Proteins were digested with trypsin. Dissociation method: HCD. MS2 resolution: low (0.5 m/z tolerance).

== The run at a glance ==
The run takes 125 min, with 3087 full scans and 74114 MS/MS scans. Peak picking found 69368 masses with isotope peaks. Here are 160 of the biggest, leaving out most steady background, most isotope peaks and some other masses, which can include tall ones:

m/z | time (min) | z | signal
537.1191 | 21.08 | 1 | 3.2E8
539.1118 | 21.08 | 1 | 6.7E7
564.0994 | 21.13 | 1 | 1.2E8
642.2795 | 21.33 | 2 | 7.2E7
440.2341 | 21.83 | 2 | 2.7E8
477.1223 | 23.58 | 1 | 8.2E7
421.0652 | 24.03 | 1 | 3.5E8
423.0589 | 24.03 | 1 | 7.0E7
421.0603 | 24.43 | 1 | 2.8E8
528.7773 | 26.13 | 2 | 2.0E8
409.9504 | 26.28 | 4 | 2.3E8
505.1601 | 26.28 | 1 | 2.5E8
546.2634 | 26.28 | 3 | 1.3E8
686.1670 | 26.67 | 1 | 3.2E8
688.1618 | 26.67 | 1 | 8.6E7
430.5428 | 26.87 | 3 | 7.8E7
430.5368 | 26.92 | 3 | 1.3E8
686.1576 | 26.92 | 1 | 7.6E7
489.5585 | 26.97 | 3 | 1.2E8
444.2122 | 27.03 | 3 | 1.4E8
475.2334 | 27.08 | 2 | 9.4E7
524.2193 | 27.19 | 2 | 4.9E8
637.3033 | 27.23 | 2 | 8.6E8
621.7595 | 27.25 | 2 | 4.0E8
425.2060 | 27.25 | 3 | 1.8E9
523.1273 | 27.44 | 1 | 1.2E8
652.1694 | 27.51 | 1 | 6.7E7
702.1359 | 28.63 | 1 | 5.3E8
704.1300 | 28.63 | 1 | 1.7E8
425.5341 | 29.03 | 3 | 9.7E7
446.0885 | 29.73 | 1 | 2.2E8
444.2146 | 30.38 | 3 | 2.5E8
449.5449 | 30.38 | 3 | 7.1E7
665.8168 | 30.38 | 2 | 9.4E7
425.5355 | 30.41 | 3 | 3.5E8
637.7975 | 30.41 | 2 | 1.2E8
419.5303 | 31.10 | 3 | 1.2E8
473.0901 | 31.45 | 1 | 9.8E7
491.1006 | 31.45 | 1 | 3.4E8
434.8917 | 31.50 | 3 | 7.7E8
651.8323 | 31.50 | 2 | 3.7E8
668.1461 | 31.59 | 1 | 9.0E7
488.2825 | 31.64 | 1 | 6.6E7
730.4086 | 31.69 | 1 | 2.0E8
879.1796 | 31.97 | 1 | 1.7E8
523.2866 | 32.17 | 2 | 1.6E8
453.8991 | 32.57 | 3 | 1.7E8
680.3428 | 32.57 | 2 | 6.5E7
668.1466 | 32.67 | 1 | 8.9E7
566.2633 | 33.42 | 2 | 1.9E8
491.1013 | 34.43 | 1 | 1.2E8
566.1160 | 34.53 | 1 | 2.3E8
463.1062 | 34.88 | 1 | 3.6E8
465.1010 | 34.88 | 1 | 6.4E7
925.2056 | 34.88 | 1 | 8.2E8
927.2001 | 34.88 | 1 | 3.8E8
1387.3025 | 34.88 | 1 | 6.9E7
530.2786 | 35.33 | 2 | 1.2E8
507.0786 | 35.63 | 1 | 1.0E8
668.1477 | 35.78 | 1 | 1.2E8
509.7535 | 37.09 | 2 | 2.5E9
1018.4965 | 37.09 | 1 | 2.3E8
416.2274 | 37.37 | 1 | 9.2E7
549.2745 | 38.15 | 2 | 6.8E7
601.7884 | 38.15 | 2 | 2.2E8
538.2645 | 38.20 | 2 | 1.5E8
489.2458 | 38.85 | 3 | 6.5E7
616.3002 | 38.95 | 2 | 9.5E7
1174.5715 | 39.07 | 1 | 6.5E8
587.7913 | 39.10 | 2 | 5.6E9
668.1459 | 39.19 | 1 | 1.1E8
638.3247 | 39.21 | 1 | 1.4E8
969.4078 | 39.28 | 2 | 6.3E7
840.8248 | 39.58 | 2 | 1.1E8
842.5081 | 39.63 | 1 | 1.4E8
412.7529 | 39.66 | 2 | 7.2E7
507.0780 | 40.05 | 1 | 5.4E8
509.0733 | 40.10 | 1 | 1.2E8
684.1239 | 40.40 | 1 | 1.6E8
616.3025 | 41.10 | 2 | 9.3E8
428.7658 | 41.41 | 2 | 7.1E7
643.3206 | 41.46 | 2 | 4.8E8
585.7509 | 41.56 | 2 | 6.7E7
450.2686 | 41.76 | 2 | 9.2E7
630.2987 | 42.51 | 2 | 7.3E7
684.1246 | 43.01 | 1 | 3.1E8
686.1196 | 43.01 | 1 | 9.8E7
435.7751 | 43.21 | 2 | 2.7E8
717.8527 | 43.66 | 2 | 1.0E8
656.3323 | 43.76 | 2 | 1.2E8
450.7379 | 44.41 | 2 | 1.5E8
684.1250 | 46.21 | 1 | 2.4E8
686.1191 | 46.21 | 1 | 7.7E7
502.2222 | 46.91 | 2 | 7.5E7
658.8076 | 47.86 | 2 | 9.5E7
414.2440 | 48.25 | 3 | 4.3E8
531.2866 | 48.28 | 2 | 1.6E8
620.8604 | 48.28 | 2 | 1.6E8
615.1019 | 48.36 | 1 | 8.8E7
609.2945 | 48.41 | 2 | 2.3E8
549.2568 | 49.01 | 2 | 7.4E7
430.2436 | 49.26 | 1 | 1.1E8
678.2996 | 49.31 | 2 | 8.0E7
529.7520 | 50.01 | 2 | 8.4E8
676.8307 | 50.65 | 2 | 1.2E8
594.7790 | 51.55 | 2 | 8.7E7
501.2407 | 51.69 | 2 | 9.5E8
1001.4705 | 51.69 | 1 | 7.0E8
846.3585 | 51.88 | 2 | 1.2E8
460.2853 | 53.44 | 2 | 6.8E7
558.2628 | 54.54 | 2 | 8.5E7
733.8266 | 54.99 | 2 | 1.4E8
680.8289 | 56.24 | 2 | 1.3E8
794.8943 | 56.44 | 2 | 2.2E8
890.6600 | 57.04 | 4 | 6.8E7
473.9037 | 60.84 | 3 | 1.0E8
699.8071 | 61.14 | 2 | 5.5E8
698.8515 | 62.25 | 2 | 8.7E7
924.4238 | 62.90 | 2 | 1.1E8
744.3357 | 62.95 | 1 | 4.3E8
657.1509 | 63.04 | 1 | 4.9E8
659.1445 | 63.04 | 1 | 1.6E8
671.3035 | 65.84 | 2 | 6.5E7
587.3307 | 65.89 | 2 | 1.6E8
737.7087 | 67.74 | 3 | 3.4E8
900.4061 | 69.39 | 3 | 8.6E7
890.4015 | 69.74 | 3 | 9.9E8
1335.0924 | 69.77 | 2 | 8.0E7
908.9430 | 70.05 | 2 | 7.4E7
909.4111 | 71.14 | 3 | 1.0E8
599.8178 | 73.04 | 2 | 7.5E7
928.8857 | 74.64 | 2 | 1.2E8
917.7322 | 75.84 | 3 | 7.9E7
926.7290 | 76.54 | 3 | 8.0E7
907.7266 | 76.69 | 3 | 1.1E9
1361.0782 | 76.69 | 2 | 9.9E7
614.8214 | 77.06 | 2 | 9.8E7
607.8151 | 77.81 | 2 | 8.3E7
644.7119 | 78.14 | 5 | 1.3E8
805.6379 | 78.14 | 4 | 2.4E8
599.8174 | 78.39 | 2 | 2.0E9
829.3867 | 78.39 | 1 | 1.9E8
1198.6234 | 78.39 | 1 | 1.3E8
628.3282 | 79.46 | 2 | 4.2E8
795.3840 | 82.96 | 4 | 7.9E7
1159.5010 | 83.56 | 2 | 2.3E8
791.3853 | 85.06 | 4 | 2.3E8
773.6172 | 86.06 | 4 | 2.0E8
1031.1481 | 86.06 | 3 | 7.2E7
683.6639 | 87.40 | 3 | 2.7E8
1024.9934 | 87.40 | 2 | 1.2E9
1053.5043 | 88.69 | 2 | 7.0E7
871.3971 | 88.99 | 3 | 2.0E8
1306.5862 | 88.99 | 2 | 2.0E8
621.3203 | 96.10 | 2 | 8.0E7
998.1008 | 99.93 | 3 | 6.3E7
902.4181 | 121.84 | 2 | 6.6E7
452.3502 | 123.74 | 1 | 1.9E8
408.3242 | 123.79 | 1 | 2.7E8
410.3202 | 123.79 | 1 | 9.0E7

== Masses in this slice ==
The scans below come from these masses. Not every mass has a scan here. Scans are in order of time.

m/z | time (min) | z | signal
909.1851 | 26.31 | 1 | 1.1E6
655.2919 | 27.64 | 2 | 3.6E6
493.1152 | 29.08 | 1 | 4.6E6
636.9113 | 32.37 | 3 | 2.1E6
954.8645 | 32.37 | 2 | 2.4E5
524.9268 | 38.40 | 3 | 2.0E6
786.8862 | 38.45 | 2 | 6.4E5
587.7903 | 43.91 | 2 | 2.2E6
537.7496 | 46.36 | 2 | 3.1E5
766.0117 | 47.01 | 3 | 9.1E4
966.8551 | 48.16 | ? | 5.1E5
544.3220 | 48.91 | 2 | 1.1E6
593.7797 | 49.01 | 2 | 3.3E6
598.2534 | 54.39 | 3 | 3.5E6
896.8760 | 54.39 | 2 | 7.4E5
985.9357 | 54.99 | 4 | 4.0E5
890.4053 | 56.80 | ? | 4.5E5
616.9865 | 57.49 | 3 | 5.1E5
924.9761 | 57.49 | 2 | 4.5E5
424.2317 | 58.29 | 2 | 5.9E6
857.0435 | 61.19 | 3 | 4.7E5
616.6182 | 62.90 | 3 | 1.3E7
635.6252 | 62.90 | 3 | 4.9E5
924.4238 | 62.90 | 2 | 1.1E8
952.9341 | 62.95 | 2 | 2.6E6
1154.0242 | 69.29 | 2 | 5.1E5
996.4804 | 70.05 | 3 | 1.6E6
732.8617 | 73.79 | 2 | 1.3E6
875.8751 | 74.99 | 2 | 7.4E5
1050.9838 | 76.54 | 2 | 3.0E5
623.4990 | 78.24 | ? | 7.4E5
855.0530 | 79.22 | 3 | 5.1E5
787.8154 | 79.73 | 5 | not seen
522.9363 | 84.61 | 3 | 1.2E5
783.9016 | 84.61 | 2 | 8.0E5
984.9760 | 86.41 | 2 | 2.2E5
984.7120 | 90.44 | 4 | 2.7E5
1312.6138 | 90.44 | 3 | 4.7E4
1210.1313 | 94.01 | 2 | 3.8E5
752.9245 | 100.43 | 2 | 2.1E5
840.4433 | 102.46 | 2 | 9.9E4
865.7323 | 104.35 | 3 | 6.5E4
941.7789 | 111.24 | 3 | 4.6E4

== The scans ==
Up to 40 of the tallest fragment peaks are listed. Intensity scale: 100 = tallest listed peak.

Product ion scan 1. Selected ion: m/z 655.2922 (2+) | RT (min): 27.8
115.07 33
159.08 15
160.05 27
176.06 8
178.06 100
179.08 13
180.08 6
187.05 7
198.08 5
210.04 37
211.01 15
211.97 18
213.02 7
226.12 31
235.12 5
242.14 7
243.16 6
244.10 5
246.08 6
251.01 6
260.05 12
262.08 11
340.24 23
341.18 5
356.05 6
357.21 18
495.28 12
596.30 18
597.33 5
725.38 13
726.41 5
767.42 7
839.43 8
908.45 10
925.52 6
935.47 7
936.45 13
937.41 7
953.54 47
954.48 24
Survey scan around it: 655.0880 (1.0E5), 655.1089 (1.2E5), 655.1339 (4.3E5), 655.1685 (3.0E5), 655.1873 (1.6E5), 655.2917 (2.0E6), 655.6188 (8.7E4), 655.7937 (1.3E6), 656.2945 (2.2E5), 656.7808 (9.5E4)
Top candidate: DAGSQHEGGNPQL
Match confidence: almost certain, 99%
Matched peaks: 159.08 (a2), 187.05 (b2), 226.12 (b3-H2O), 242.14 (y2-H2O), 260.05 (y2), 340.24 (y3-NH3), 357.21 (y3), 596.30 (b6), 597.33 (b6 isotope), 725.38 (b7), 726.41 (b7 isotope), 839.43 (b9), 925.52 (a10), 935.47 (b10-H2O), 936.45 (b10-NH3), 937.41 (b10-NH3 isotope), 953.54 (b10), 954.48 (b10 isotope)

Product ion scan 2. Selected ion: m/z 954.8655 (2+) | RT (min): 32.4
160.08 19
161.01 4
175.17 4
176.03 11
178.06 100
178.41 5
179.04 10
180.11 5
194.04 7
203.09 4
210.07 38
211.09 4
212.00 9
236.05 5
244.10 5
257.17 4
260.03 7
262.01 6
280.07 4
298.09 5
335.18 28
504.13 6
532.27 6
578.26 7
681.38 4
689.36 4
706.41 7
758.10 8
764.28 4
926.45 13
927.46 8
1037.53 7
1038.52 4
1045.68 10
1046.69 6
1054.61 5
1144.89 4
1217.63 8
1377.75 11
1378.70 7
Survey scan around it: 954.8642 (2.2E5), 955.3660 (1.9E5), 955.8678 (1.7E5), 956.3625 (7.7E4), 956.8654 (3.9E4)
Top candidate: FSC(cam)HC(cam)YQGYQGADC(cam)R
Match confidence: almost certain, 99%
Matched peaks: 175.17 (y1), 335.18 (y2), 532.27 (b4), 578.26 (y5), 706.41 (y6), 758.10 (y12²⁺), 926.45 (y8), 927.46 (y8 isotope), 1037.53 (y9-NH3), 1038.52 (y9-NH3 isotope), 1054.61 (y9), 1217.63 (y10), 1377.75 (y11), 1378.70 (y11 isotope)

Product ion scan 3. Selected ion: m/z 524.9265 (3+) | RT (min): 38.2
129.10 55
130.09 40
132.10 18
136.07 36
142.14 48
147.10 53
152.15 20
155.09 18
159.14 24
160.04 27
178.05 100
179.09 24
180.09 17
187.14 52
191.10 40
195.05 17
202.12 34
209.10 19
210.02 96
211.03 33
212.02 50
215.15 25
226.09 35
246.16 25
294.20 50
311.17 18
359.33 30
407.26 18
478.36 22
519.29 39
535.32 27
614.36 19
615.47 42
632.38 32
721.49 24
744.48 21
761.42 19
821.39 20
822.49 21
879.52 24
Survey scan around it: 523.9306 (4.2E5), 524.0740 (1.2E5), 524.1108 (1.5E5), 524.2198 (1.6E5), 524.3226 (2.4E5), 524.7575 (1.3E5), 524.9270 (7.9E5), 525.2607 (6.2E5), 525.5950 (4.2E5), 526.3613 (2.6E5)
Top candidate: LTNQDEQEHALFK
Match confidence: almost certain, 99%
Matched peaks: 129.10 (y1-H2O), 147.10 (y1), 187.14 (a2), 215.15 (b2), 294.20 (y2), 311.17 (b3-H2O), 407.26 (y3), 478.36 (y4), 519.29 (p-H2O³⁺), 615.47 (y5), 721.49 (y12-H2O²⁺), 744.48 (y6)

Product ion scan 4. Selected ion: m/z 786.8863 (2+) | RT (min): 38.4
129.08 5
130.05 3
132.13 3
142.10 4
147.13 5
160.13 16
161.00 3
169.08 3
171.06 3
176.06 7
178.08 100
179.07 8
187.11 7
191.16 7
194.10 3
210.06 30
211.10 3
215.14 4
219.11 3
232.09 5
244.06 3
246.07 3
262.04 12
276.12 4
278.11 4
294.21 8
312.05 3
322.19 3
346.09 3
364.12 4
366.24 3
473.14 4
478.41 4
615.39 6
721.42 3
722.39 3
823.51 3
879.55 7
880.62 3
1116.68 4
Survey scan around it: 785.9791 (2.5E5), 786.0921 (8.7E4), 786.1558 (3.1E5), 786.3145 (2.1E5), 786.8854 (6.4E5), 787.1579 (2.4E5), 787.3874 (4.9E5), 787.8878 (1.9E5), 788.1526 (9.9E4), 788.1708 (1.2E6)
Same neutral mass as scan 3, in a different charge state and at about the same time. The peaks in common include that scan's b2, y1, y2, y4 and y5.
Top candidate: LTNQDEQEHALFK
Match confidence: highly likely, 90%
Matched peaks: 129.08 (y1-H2O), 147.13 (y1), 187.11 (a2), 215.14 (b2), 276.12 (y2-H2O), 294.21 (y2), 312.05 (b3-NH3), 478.41 (y4), 615.39 (y5), 1116.68 (y9)

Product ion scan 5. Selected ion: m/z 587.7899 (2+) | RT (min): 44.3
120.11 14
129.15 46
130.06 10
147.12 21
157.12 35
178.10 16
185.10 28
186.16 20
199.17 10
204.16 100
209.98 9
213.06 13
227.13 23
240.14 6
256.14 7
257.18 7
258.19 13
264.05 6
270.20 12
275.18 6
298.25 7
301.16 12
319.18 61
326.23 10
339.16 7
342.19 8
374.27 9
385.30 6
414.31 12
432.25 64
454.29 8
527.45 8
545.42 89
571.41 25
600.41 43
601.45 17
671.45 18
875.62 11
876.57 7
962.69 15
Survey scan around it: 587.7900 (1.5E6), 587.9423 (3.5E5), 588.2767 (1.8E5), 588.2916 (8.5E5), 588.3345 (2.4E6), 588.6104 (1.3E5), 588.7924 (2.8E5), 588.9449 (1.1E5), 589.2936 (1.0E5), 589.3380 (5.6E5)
Top candidate: DPSGFAPEVQK
Match confidence: almost certain, 99%
Matched peaks: 120.11 (imm(F)), 129.15 (y1-H2O), 147.12 (y1), 185.10 (a2), 213.06 (b2), 257.18 (y2-H2O), 258.19 (y2-NH3), 275.18 (y2), 301.16 (y5²⁺), 339.16 (b4-H2O), 374.27 (y3), 600.41 (y5), 601.45 (y5 isotope), 671.45 (y6), 875.62 (y8), 876.57 (y8 isotope), 962.69 (y9)

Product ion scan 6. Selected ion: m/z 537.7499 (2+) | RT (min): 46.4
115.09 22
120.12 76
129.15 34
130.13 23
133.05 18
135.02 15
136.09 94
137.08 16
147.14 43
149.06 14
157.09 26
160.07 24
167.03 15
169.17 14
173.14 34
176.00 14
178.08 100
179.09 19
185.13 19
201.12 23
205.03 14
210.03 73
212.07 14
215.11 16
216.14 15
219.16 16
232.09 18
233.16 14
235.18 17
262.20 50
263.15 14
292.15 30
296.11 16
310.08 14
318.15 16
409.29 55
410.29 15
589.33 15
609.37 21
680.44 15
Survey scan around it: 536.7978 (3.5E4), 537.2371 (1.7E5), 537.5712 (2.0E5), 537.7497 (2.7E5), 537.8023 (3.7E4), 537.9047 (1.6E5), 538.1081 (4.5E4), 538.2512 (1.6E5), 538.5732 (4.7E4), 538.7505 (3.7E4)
Top candidate: AC(cam)YATVFDK
Match confidence: almost certain, 99%
Matched peaks: 120.12 (imm(F)), 129.15 (y1-H2O), 136.09 (imm(Y)), 147.14 (y1), 232.09 (b2), 262.20 (y2), 409.29 (y3), 410.29 (y3 isotope), 609.37 (y5), 680.44 (y6)

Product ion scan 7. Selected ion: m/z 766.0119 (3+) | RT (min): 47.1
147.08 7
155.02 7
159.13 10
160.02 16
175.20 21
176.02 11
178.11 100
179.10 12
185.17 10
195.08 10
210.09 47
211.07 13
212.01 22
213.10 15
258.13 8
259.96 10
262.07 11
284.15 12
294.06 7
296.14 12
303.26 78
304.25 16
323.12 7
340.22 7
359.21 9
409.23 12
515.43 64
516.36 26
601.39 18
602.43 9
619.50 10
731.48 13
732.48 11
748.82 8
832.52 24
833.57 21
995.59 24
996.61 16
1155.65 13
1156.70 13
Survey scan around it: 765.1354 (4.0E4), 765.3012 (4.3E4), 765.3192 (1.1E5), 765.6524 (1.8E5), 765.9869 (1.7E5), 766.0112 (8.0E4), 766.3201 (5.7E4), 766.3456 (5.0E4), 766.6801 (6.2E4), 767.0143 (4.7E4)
Top candidate: QTFLEPQNSVSSEETDDNKQ
Match confidence: about even, 60%
Matched peaks: 147.08 (y1), 195.08 (y3²⁺), 212.01 (b2-H2O), 258.13 (y2-NH3), 359.21 (b3-H2O), 601.39 (b5-H2O or y5-H2O), 619.50 (b5 or y5)

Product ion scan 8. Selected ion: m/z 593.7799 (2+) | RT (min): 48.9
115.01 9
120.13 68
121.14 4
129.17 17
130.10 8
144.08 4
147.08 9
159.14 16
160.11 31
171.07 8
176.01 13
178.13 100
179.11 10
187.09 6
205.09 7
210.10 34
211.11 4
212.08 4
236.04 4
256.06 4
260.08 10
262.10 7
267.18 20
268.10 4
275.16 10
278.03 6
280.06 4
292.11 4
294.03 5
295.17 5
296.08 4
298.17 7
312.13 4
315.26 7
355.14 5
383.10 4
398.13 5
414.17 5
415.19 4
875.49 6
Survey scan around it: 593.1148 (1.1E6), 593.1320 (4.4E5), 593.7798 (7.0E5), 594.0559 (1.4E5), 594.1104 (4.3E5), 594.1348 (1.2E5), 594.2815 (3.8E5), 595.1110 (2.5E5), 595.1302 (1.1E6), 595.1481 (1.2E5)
Top candidate: FFQSDTWKQ
Match confidence: more likely than not, 65%
Matched peaks: 129.17 (y1-H2O), 147.08 (y1), 159.14 (imm(W)), 267.18 (a2), 275.16 (y2), 295.17 (b2), 875.49 (y7-NH3)

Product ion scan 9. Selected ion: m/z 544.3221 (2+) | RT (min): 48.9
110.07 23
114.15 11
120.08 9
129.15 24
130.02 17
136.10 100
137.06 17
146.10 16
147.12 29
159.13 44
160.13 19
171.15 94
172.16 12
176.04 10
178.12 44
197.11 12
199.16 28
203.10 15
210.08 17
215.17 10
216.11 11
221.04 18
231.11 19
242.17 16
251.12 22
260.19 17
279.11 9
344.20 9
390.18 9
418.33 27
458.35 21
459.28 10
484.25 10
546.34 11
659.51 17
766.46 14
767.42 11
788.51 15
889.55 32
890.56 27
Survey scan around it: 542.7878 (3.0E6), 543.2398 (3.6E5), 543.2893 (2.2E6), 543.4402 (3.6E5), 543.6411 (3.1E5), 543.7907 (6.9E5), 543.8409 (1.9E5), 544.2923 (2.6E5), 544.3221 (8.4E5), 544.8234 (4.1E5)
Top candidate: VVTELQSALK
Match confidence: almost certain, 99%
Matched peaks: 129.15 (y1-H2O), 147.12 (y1), 171.15 (a2), 199.16 (b2), 242.17 (y2-H2O), 260.19 (y2), 418.33 (y4), 546.34 (y5), 659.51 (y6), 788.51 (y7), 889.55 (y8)

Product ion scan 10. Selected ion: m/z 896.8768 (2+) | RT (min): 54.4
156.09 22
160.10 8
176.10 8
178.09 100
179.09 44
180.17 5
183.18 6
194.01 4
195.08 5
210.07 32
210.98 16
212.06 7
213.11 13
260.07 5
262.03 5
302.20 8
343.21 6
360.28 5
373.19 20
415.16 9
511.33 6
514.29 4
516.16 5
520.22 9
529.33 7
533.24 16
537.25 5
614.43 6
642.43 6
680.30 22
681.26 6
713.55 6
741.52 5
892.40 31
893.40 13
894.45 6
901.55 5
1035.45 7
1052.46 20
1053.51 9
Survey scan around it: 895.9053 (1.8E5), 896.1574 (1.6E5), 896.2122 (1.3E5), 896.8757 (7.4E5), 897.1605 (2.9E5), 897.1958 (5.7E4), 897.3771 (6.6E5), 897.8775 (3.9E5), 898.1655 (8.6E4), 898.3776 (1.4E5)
Top candidate: KVDADLVC(cam)PDFC(cam)C(cam)GH
Match confidence: almost certain, 99%
Matched peaks: 156.09 (y1), 195.08 (y2-H2O), 213.11 (y2), 343.21 (b3), 373.19 (y3), 511.33 (b5-H2O), 516.16 (y4-NH3), 529.33 (b5), 533.24 (y4), 614.43 (a6), 642.43 (b6), 680.30 (y5), 681.26 (y5 isotope), 713.55 (a7), 741.52 (b7), 892.40 (y7), 893.40 (y7 isotope), 901.55 (b8), 1052.46 (y8), 1053.51 (y8 isotope)

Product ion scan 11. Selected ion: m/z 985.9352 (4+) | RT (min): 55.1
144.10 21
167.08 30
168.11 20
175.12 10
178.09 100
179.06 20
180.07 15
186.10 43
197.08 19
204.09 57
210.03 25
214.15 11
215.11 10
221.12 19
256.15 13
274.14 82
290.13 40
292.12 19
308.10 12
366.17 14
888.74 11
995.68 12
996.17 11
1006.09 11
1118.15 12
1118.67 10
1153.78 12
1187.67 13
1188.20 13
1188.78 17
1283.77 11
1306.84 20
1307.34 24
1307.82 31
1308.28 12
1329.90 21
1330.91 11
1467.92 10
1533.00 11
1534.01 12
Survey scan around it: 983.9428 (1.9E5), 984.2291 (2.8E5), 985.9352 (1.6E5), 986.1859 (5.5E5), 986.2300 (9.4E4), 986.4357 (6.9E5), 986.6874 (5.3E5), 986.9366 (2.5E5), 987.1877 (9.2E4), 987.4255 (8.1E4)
Top candidate: no confident match

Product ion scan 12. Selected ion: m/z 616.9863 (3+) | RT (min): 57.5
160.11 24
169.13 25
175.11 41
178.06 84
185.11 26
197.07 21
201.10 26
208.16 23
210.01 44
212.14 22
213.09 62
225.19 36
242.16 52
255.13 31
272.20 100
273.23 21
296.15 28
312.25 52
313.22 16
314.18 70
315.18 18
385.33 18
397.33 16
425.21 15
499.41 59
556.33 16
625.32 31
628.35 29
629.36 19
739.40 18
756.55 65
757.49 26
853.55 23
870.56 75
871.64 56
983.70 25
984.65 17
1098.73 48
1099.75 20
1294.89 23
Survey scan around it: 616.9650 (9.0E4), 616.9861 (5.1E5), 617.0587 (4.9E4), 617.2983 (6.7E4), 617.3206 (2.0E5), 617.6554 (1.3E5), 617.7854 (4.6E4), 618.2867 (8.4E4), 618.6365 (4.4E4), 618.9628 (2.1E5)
Top candidate: LQPDTPVDINQENIPR
Match confidence: almost certain, 99%
Matched peaks: 175.11 (y1), 225.19 (b2-NH3), 242.16 (b2), 272.20 (y2), 385.33 (y3), 425.21 (b8-H2O²⁺ or b8-NH3²⁺), 499.41 (y4), 628.35 (y5), 739.40 (y6-NH3), 756.55 (y6), 757.49 (y6 isotope), 853.55 (y7-NH3), 870.56 (y7), 983.70 (y8), 984.65 (y8 isotope), 1098.73 (y9), 1099.75 (y9 isotope), 1294.89 (y11)

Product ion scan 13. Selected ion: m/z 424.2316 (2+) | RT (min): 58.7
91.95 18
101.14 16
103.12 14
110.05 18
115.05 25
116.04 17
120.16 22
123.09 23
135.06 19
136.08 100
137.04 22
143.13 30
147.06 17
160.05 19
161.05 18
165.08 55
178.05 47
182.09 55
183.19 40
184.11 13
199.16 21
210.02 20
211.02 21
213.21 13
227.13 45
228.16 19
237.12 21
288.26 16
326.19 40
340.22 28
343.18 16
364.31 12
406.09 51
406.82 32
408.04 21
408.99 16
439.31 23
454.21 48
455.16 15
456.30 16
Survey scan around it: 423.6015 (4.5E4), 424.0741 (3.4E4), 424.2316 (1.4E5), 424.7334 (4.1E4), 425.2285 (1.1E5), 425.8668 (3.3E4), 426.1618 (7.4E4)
Top candidate: IPEVQVY
Match confidence: more likely than not, 80%
Matched peaks: 136.08 (imm(Y)), 182.09 (y1), 211.02 (b2), 340.22 (b3), 439.31 (b4)

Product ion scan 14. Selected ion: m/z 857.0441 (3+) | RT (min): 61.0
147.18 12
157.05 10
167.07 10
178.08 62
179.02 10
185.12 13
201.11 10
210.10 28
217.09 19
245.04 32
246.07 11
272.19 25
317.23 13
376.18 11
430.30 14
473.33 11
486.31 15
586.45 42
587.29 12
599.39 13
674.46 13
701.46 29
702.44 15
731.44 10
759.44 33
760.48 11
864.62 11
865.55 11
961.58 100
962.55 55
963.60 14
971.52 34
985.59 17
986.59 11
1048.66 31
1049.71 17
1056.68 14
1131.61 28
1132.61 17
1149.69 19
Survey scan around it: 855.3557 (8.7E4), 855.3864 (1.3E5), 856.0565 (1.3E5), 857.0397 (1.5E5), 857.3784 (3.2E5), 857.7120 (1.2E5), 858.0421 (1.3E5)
Top candidate: SAIIM(cam)MC(cam)PDC(cam)PSTSPYDLSNPR
Match confidence: less likely, 10%
Next best: (cam)-SAIIMMC(cam)PDC(cam)PSTSPYDLSNPR - less likely, 10%; SAIIMM(cam)C(cam)PDC(cam)PSTSPYDLSNPR - less likely, 10%
Matched peaks for the first candidate: 272.19 (y2 or b3), 473.33 (y4), 586.45 (y5), 587.29 (y5 isotope), 701.46 (y6), 702.44 (y6 isotope), 864.62 (y7), 961.58 (y8), 962.55 (y8 isotope), 1048.66 (y9), 1049.71 (y9 isotope), 1131.61 (y10-H2O)

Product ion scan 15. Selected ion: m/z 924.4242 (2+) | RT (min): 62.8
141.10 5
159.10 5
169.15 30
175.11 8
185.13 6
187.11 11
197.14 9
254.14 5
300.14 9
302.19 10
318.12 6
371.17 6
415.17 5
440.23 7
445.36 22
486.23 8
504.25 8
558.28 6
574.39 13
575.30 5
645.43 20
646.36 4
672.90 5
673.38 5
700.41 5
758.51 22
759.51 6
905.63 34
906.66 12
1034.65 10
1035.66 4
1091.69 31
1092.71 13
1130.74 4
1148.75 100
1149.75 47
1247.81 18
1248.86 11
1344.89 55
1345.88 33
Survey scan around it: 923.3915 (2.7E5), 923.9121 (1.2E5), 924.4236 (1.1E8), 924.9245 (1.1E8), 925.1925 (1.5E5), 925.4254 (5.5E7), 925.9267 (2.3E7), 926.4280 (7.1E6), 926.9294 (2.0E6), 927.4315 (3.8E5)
Top candidate: ADDSDPVGGEFLAEGGGVR
Match confidence: almost certain, 99%
Matched peaks: 159.10 (a2), 169.15 (b2-H2O), 175.11 (y1), 187.11 (b2), 302.19 (b3), 371.17 (b4-H2O), 445.36 (y5), 486.23 (b5-H2O), 504.25 (b5), 574.39 (y6), 575.30 (y6 isotope), 645.43 (y7), 646.36 (y7 isotope), 672.90 (y14²⁺), 700.41 (b7), 758.51 (y8), 759.51 (y8 isotope), 905.63 (y9), 906.66 (y9 isotope), 1034.65 (y10), 1035.66 (y10 isotope), 1091.69 (y11), 1092.71 (y11 isotope), 1130.74 (y12-H2O), 1148.75 (y12), 1149.75 (y12 isotope), 1247.81 (y13), 1248.86 (y13 isotope), 1344.89 (y14), 1345.88 (y14 isotope)

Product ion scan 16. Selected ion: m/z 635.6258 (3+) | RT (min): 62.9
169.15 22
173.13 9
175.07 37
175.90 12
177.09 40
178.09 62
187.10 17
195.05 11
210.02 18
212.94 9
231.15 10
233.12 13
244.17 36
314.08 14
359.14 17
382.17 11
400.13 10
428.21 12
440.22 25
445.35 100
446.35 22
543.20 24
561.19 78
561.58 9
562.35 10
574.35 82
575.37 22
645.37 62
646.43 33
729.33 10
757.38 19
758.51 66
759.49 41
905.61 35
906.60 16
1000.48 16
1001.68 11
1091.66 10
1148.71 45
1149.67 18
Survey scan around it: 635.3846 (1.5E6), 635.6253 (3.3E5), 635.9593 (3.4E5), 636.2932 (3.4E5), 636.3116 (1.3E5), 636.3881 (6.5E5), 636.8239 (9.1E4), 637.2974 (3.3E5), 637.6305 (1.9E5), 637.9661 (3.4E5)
Against scan 15, this peptide measures about 57.02 Da heavier. The peaks in common include scan 15's y1, y5, y6, y7, y8, y9, y11 and y12. Shifted by that mass: scan 15's b2 to 244.17, b3 to 359.14, b5 to 561.19, b7 to 757.38.
Top candidate: (cam)-ADDSDPVGGEFLAEGGGVR
Match confidence: more likely than not, 65%
Next best: ADD(cam)SDPVGGEFLAEGGGVR - less likely, 5%
Matched peaks for the first candidate: 175.07 (y1), 244.17 (b2), 359.14 (b3), 428.21 (b4-H2O or y5-NH3), 445.35 (y5), 446.35 (y5 isotope), 543.20 (b5-H2O), 561.19 (b5), 574.35 (y6), 575.37 (y6 isotope), 645.37 (y7), 646.43 (y7 isotope), 729.33 (a7), 757.38 (b7), 758.51 (y8), 905.61 (y9), 906.60 (y9 isotope), 1000.48 (b10), 1001.68 (b10 isotope), 1091.66 (y11), 1148.71 (y12), 1149.67 (y12 isotope)

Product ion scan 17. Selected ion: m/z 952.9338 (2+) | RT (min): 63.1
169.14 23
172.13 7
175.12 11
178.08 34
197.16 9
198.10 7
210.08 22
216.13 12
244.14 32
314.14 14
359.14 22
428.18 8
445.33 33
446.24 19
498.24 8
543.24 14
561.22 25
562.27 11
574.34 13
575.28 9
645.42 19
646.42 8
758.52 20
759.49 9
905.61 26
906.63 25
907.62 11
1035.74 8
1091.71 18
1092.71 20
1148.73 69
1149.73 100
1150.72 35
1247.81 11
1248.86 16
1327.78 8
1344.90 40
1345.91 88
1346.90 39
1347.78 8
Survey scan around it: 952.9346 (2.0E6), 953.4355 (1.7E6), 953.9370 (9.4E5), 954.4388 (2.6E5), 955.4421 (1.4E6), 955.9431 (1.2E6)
Against scan 15, the neutral mass is about 57.02 Da heavier. The peaks in common include scan 15's y6, y7, y8, y9, y11, y12, y13 and y14. Moved by the same mass: that scan's b2 to 244.14, b3 to 359.14, b5 to 561.22.
Top candidate: (cam)-ADDSDPVGGEFLAEGGGVR
Match confidence: more likely than not, 70%
Matched peaks: 175.12 (y1), 216.13 (a2), 244.14 (b2), 359.14 (b3), 428.18 (b4-H2O), 445.33 (y5), 446.24 (b4), 543.24 (b5-H2O), 561.22 (b5), 562.27 (b5 isotope), 574.34 (y6), 645.42 (y7), 646.42 (y7 isotope), 758.52 (y8), 759.49 (y8 isotope), 905.61 (y9), 1091.71 (y11), 1148.73 (y12), 1247.81 (y13), 1327.78 (y14-NH3), 1344.90 (y14)

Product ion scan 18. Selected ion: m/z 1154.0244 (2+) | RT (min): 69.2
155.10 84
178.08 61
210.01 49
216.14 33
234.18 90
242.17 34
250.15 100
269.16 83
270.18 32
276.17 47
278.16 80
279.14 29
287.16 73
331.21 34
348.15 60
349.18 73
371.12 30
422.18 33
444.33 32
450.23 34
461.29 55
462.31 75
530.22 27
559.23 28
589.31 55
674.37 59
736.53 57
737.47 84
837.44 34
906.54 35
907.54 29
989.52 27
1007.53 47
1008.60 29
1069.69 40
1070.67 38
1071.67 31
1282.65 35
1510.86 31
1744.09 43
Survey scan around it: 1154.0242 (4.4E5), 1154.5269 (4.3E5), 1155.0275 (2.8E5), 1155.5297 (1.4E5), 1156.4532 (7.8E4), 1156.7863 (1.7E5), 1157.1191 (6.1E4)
Top candidate: ATNYN(deam)PGSESTDYGIFQINSK
Match confidence: less likely, 20%
Next best: ATNYNPGSESTDYGIFQIN(deam)SK - less likely, 10%
Matched peaks for the first candidate: 155.10 (b2-H2O), 234.18 (y2), 269.16 (b3-H2O), 287.16 (b3), 331.21 (y3-NH3), 348.15 (y3), 450.23 (b4), 461.29 (y4), 589.31 (y5), 736.53 (y6), 906.54 (y8), 1069.69 (y9)

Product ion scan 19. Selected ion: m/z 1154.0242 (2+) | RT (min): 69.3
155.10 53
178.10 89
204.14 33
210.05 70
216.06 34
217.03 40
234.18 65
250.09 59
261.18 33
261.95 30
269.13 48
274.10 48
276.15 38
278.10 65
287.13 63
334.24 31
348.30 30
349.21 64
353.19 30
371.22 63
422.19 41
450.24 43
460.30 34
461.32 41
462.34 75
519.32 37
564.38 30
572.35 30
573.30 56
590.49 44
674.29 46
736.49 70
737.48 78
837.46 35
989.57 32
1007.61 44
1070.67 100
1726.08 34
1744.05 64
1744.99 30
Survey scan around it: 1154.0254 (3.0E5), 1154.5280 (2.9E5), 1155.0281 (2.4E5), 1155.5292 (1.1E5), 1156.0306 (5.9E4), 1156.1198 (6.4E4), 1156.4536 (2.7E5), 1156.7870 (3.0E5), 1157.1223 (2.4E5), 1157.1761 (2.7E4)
Top candidate: ATNYNPGSESTDYGIFQIN(deam)SK
Match confidence: highly likely, 85%
Next best: ATNYNPGSESTDYGIFQ(deam)INSK - less likely, 5%
Matched peaks for the first candidate: 155.10 (b2-H2O), 234.18 (y2), 269.13 (b3-H2O), 287.13 (b3), 349.21 (y3), 450.24 (b4), 462.34 (y4), 564.38 (b5), 590.49 (y5), 737.48 (y6), 1070.67 (y9), 1744.05 (y16), 1744.99 (y16 isotope)

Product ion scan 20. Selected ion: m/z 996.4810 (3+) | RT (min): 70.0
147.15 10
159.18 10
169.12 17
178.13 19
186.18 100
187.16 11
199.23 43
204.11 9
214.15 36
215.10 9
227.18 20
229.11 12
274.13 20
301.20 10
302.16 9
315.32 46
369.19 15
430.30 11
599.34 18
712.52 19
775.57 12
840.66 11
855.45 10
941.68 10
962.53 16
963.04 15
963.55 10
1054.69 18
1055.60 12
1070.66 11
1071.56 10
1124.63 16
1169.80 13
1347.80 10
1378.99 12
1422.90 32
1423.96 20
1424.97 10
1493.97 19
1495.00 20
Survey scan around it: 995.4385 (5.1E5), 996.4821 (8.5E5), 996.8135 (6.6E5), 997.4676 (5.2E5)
Top candidate: SPVRAGGGGGGGGGGGGAGGGDGPGGSRPPSRGGPQK with an M+1 precursor
Match confidence: about even, 50%
Next best: SPVRAGGGGGGGGGGGGAGGGDGPGGSRPPSRGGPQ(deam)K - less likely, 5%
Matched peaks for the first candidate: 147.15 (y1), 775.57 (y16²⁺), 1124.63 (y28²⁺), 1347.80 (b35-H2O²⁺)

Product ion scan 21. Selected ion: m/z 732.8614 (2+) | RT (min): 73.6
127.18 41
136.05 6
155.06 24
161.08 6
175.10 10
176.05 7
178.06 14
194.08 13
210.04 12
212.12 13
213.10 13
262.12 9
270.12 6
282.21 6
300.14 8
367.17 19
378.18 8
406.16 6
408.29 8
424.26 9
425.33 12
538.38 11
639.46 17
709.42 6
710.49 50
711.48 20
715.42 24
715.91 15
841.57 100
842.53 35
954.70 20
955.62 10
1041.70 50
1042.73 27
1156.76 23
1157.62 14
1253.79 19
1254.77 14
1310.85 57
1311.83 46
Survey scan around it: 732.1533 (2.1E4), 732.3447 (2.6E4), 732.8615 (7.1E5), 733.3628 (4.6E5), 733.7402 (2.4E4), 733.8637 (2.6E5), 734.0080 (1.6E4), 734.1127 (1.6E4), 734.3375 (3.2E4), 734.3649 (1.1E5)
Top candidate: GPGPDSLMATLYSR
Match confidence: almost certain, 99%
Matched peaks: 127.18 (a2), 136.05 (imm(Y)), 175.10 (y1), 194.08 (b3-H2O), 212.12 (b3), 262.12 (y2), 406.16 (b5-H2O), 408.29 (y3-NH3), 424.26 (b5), 425.33 (y3), 538.38 (y4), 639.46 (y5), 710.49 (y6), 711.48 (y6 isotope), 841.57 (y7), 842.53 (y7 isotope), 954.70 (y8), 955.62 (y8 isotope), 1041.70 (y9), 1042.73 (y9 isotope), 1156.76 (y10), 1157.62 (y10 isotope), 1253.79 (y11), 1254.77 (y11 isotope), 1310.85 (y12), 1311.83 (y12 isotope)

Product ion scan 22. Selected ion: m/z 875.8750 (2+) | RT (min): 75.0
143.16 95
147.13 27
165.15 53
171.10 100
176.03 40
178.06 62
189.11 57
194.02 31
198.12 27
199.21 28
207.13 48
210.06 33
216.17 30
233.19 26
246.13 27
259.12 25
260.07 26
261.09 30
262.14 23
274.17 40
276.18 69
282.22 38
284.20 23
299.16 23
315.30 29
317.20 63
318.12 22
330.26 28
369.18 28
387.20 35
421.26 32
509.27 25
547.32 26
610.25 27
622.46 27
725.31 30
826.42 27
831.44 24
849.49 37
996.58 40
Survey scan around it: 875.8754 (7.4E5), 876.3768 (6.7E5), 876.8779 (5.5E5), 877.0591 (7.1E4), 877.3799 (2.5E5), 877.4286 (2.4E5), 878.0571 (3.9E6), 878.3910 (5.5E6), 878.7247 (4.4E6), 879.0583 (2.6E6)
Top candidate: AVTDC(cam)TSNFC(cam)LFQST
Match confidence: highly likely, 90%
Matched peaks: 143.16 (a2), 171.10 (b2), 207.13 (y2), 317.20 (y3-H2O), 369.18 (b4-H2O), 387.20 (b4), 547.32 (b5), 831.44 (b8-H2O), 849.49 (b8), 996.58 (b9)

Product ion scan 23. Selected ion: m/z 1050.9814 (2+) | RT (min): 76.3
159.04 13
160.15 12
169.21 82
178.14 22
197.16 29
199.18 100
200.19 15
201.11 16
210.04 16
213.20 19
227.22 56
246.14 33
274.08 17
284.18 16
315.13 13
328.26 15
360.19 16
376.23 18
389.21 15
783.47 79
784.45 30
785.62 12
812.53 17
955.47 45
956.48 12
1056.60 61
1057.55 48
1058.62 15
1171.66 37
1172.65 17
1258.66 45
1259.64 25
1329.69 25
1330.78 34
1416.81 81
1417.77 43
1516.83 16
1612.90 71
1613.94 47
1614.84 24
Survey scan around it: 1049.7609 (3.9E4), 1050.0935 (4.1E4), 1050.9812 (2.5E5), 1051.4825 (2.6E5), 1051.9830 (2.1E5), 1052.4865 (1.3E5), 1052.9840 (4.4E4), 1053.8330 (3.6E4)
Top candidate: LIFDPVSASDTGDFTC(cam)EAR
Match confidence: almost certain, 99%
Matched peaks: 199.18 (a2), 227.22 (b2), 246.14 (y2), 783.47 (y6), 784.45 (y6 isotope), 955.47 (y8), 956.48 (y8 isotope), 1056.60 (y9), 1057.55 (y9 isotope), 1171.66 (y10), 1172.65 (y10 isotope), 1258.66 (y11), 1259.64 (y11 isotope), 1329.69 (y12), 1416.81 (y13), 1417.77 (y13 isotope), 1612.90 (y15), 1613.94 (y15 isotope)

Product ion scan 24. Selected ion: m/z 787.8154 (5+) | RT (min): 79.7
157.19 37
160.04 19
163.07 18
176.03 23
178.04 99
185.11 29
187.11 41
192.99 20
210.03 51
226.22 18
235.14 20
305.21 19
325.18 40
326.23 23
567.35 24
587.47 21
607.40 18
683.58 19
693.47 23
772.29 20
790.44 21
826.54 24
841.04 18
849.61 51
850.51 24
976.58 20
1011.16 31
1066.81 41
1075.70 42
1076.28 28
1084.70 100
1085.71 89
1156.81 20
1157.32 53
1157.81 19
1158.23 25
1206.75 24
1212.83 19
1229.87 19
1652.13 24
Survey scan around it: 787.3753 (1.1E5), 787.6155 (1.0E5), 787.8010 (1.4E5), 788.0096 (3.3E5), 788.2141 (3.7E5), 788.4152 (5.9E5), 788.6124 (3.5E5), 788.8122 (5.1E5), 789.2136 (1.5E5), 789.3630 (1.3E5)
Top candidate: MATPNRPWMGLLLLGVLGVLQTPAPTEAALQPSFEES
Match confidence: about even, 60%
Matched peaks: 185.11 (b2-H2O), 235.14 (y2), 826.54 (b15²⁺), 1066.81 (b20²⁺), 1652.13 (b15)

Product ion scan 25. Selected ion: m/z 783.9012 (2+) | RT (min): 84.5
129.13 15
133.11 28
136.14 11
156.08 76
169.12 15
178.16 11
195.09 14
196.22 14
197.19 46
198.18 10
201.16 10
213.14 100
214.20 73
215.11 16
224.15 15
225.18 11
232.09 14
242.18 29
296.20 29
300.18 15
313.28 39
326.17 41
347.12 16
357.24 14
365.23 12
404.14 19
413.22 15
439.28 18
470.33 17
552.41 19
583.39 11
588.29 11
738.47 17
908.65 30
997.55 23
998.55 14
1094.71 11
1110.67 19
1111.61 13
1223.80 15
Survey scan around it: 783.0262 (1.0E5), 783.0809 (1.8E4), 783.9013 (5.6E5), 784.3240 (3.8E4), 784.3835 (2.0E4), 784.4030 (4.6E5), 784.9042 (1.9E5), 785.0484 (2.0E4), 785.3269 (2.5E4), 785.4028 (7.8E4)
Top candidate: QLAC(cam)GEGLADLIIGH
Match confidence: almost certain, 99%
Matched peaks: 156.08 (y1), 195.09 (y2-H2O), 213.14 (y2), 224.15 (b2-H2O), 242.18 (b2), 296.20 (b3-NH3), 313.28 (b3), 326.17 (y3), 439.28 (y4), 552.41 (y5), 738.47 (y7), 908.65 (y9), 997.55 (b10-H2O), 998.55 (b10-H2O isotope), 1094.71 (y11)

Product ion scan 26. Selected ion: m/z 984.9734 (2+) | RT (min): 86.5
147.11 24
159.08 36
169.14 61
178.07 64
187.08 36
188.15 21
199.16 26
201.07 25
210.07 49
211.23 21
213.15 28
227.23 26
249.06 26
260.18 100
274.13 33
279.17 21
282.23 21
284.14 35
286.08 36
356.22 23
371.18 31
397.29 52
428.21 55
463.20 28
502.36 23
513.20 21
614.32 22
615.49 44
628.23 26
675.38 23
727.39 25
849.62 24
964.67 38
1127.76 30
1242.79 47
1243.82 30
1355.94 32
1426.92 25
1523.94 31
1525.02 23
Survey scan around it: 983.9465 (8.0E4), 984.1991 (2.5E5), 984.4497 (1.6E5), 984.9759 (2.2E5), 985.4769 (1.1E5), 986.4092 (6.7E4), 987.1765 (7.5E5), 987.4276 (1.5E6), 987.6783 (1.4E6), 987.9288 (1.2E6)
Top candidate: GESGDPALDYDYALLELK
Match confidence: almost certain, 99%
Matched peaks: 147.11 (y1), 159.08 (a2), 169.14 (b2-H2O), 187.08 (b2), 260.18 (y2), 274.13 (b3), 428.21 (b5-H2O), 502.36 (y4), 614.32 (b7), 615.49 (y5), 727.39 (b8), 849.62 (y7), 964.67 (y8), 1127.76 (y9), 1242.79 (y10), 1243.82 (y10 isotope), 1355.94 (y11), 1426.92 (y12), 1523.94 (y13), 1525.02 (y13 isotope)

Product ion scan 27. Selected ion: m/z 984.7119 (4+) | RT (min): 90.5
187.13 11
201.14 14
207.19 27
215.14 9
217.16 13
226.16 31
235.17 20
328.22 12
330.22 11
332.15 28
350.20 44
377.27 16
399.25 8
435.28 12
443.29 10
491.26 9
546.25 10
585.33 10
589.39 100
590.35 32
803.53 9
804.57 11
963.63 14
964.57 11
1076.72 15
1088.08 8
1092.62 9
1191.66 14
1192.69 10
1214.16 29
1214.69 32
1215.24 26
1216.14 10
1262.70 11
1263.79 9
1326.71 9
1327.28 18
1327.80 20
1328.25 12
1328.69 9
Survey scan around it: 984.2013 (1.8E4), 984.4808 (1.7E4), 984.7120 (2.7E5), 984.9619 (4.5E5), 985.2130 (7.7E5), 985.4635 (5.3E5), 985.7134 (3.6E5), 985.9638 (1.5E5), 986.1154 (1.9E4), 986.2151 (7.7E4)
Top candidate: FSDLTLDETYVPKPFDGESFTFHADIC(cam)TLPDTEK
Match confidence: highly likely, 90%
Matched peaks: 207.19 (a2), 217.16 (b2-H2O), 235.17 (b2), 332.15 (b3-H2O), 350.20 (b3), 377.27 (y3), 435.28 (a4), 546.25 (b5-H2O), 589.39 (y5), 590.35 (y5 isotope), 803.53 (y7), 963.63 (y8 or b17²⁺), 1076.72 (y9), 1191.66 (y10), 1192.69 (y10 isotope), 1214.16 (y21²⁺), 1262.70 (y11), 1263.79 (y11 isotope), 1326.71 (y23²⁺)

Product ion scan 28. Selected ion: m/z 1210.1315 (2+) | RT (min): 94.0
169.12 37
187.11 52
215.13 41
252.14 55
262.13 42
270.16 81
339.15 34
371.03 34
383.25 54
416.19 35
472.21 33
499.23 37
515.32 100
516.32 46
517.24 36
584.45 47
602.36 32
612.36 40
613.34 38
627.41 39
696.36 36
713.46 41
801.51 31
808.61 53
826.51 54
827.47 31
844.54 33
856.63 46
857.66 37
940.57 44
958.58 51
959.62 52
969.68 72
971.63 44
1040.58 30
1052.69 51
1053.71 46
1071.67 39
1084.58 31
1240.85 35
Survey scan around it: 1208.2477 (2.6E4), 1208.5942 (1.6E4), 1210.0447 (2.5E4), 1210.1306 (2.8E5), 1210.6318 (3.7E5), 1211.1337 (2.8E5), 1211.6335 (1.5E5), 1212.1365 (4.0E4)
Top candidate: LASLPMALGNPM(ox)YSMITPNILR
Match confidence: less likely, 35%
Next best: LASLPM(ox)ALGNPMYSMITPNILR - less likely, 20%; LASLPMALGNPMYSM(ox)ITPNILR - less likely, 20%
Matched peaks for the first candidate: 270.16 (y2-H2O), 383.25 (y3-H2O), 515.32 (y4), 516.32 (y4 isotope), 612.36 (y5), 713.46 (y6), 826.51 (y7), 827.47 (y7 isotope), 940.57 (a10 or y8-NH3), 969.68 (y17²⁺)

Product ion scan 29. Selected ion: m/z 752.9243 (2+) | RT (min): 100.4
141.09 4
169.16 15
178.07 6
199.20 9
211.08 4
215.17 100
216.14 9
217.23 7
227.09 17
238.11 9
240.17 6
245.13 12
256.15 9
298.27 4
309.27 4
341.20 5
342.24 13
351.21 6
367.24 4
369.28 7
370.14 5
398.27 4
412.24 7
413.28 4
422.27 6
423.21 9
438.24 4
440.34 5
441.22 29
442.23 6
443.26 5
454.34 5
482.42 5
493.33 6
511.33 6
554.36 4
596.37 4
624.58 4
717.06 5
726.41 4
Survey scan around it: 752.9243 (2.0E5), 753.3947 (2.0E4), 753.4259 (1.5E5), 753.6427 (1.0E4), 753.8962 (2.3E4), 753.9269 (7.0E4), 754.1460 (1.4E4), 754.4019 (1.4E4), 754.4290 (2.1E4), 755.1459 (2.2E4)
Top candidate: AAPASILPFPVPEPV
Match confidence: highly likely, 90%
Matched peaks: 215.17 (y2), 240.17 (b3), 398.27 (b5), 423.21 (y4-H2O), 441.22 (y4), 442.23 (y4 isotope), 493.33 (b6-H2O), 511.33 (b6), 596.37 (a7)

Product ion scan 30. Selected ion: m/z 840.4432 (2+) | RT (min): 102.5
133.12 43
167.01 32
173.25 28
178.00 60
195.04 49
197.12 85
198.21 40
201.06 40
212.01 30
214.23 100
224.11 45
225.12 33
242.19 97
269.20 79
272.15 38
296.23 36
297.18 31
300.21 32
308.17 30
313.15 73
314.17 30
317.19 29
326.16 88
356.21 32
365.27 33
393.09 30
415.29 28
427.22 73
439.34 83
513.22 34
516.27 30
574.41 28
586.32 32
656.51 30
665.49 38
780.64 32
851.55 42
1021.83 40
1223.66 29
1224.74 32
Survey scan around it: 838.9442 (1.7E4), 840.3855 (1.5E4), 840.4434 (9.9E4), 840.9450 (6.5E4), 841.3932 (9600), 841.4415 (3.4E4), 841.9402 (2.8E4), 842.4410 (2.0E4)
Relative to scan 25, this peptide measures about 113.08 Da heavier. The peaks in common include that scan's b2 and b3. Shifted by that mass: scan 25's y1 to 269.20 (y2 here), y2 to 326.16 (y3 here), y3 to 439.34 (y4 here), y5 to 665.49 (y6 here), y7 to 851.55 (y8 here).
Top candidate: QLAC(cam)GEGLADLIIGHL
Match confidence: almost certain, 99%
Matched peaks: 214.23 (a2), 224.11 (b2-H2O), 242.19 (b2), 269.20 (y2), 296.23 (b3-NH3), 308.17 (y3-H2O), 313.15 (b3), 326.16 (y3), 439.34 (y4), 513.22 (b5-NH3), 665.49 (y6), 780.64 (y7), 851.55 (y8), 1021.83 (y10), 1223.66 (b12-H2O)

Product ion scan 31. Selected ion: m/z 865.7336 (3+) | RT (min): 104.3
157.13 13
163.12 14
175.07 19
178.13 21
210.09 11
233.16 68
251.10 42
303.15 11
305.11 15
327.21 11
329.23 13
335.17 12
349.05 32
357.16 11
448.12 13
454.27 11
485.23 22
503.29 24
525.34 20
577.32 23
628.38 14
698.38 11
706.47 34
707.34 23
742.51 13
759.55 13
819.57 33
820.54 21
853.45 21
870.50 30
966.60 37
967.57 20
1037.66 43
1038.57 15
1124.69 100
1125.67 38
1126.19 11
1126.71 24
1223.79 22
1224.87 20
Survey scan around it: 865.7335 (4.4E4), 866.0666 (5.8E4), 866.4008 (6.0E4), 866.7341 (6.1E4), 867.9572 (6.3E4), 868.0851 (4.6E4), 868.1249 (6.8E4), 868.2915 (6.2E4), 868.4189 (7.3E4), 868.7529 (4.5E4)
Top candidate: TGSEQPAGC(cam)LENQVSAFLEEIC(cam)R
Match confidence: almost certain, 99%
Matched peaks: 335.17 (y2), 503.29 (b5), 577.32 (y4), 706.47 (y5), 819.57 (y6), 820.54 (y6 isotope), 870.50 (b9-H2O), 966.60 (y7), 967.57 (y7 isotope), 1037.66 (y8), 1038.57 (y8 isotope), 1124.69 (y9), 1125.67 (y9 isotope), 1223.79 (y10), 1224.87 (y10 isotope)

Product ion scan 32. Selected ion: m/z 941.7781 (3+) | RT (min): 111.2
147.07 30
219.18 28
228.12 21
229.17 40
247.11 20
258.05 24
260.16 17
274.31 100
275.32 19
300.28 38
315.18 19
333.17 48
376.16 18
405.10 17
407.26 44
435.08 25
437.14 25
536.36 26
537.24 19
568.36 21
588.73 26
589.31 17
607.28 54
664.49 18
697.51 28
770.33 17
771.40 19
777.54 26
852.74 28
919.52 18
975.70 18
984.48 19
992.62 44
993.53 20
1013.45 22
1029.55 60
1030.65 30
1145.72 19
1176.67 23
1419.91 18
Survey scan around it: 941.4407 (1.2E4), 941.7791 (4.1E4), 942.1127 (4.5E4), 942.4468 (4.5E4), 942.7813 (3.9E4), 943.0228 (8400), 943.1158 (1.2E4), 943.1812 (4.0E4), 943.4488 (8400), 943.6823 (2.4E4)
Top candidate: QYC(cam)GDYELFVEAVEQNTLQEFLK
Match confidence: highly likely, 90%
Matched peaks: 147.07 (y1), 260.16 (y2), 274.31 (b2-H2O), 333.17 (y5²⁺), 407.26 (y3), 435.08 (b3-NH3), 536.36 (y4), 607.28 (b5-NH3), 664.49 (y5), 770.33 (b6-NH3), 777.54 (y6), 852.74 (b14²⁺), 975.70 (y8-NH3), 992.62 (y8), 993.53 (y8 isotope), 1029.55 (b8), 1030.65 (b8 isotope), 1176.67 (b9), 1419.91 (y12)

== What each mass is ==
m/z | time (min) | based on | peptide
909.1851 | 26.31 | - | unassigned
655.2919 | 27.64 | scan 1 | DAGSQHEGGNPQL
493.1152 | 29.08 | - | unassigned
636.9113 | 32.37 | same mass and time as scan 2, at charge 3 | FSC(cam)HC(cam)YQGYQGADC(cam)R
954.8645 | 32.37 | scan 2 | FSC(cam)HC(cam)YQGYQGADC(cam)R
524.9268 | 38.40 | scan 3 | LTNQDEQEHALFK
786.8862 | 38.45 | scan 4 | LTNQDEQEHALFK
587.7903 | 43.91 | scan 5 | DPSGFAPEVQK
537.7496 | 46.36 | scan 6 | AC(cam)YATVFDK
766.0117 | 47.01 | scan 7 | QTFLEPQNSVSSEETDDNKQ (uncertain)
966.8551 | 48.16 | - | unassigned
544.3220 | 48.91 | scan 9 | VVTELQSALK
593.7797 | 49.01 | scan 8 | FFQSDTWKQ (uncertain)
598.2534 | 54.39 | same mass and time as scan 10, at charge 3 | KVDADLVC(cam)PDFC(cam)C(cam)GH
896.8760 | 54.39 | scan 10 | KVDADLVC(cam)PDFC(cam)C(cam)GH
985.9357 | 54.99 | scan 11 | unassigned
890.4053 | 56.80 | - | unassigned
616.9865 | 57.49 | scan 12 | LQPDTPVDINQENIPR
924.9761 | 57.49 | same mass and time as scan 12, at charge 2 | LQPDTPVDINQENIPR
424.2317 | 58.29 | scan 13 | IPEVQVY (uncertain)
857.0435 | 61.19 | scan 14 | SAIIM(cam)MC(cam)PDC(cam)PSTSPYDLSNPR (only a guess)
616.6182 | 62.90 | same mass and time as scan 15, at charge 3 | ADDSDPVGGEFLAEGGGVR
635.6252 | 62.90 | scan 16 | (cam)-ADDSDPVGGEFLAEGGGVR (uncertain)
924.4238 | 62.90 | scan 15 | ADDSDPVGGEFLAEGGGVR
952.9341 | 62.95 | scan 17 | (cam)-ADDSDPVGGEFLAEGGGVR (uncertain)
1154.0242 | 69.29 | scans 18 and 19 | ATNYNPGSESTDYGIFQIN(deam)SK (site uncertain)
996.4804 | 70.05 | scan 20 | SPVRAGGGGGGGGGGGGAGGGDGPGGSRPPSRGGPQK with an M+1 precursor (uncertain)
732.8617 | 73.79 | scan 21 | GPGPDSLMATLYSR
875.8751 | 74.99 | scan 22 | AVTDC(cam)TSNFC(cam)LFQST
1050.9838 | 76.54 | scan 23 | LIFDPVSASDTGDFTC(cam)EAR
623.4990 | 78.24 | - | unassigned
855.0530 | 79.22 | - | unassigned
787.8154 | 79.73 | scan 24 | MATPNRPWMGLLLLGVLGVLQTPAPTEAALQPSFEES (uncertain)
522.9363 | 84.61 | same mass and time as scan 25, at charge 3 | QLAC(cam)GEGLADLIIGH
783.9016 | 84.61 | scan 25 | QLAC(cam)GEGLADLIIGH
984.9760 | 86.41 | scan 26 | GESGDPALDYDYALLELK
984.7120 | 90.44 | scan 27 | FSDLTLDETYVPKPFDGESFTFHADIC(cam)TLPDTEK
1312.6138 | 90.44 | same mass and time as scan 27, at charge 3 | FSDLTLDETYVPKPFDGESFTFHADIC(cam)TLPDTEK
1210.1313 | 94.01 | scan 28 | LASLPMALGNPM(ox)YSMITPNILR (only a guess)
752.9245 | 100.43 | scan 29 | AAPASILPFPVPEPV
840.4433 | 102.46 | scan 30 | QLAC(cam)GEGLADLIIGHL
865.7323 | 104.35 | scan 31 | TGSEQPAGC(cam)LENQVSAFLEEIC(cam)R
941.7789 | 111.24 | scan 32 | QYC(cam)GDYELFVEAVEQNTLQEFLK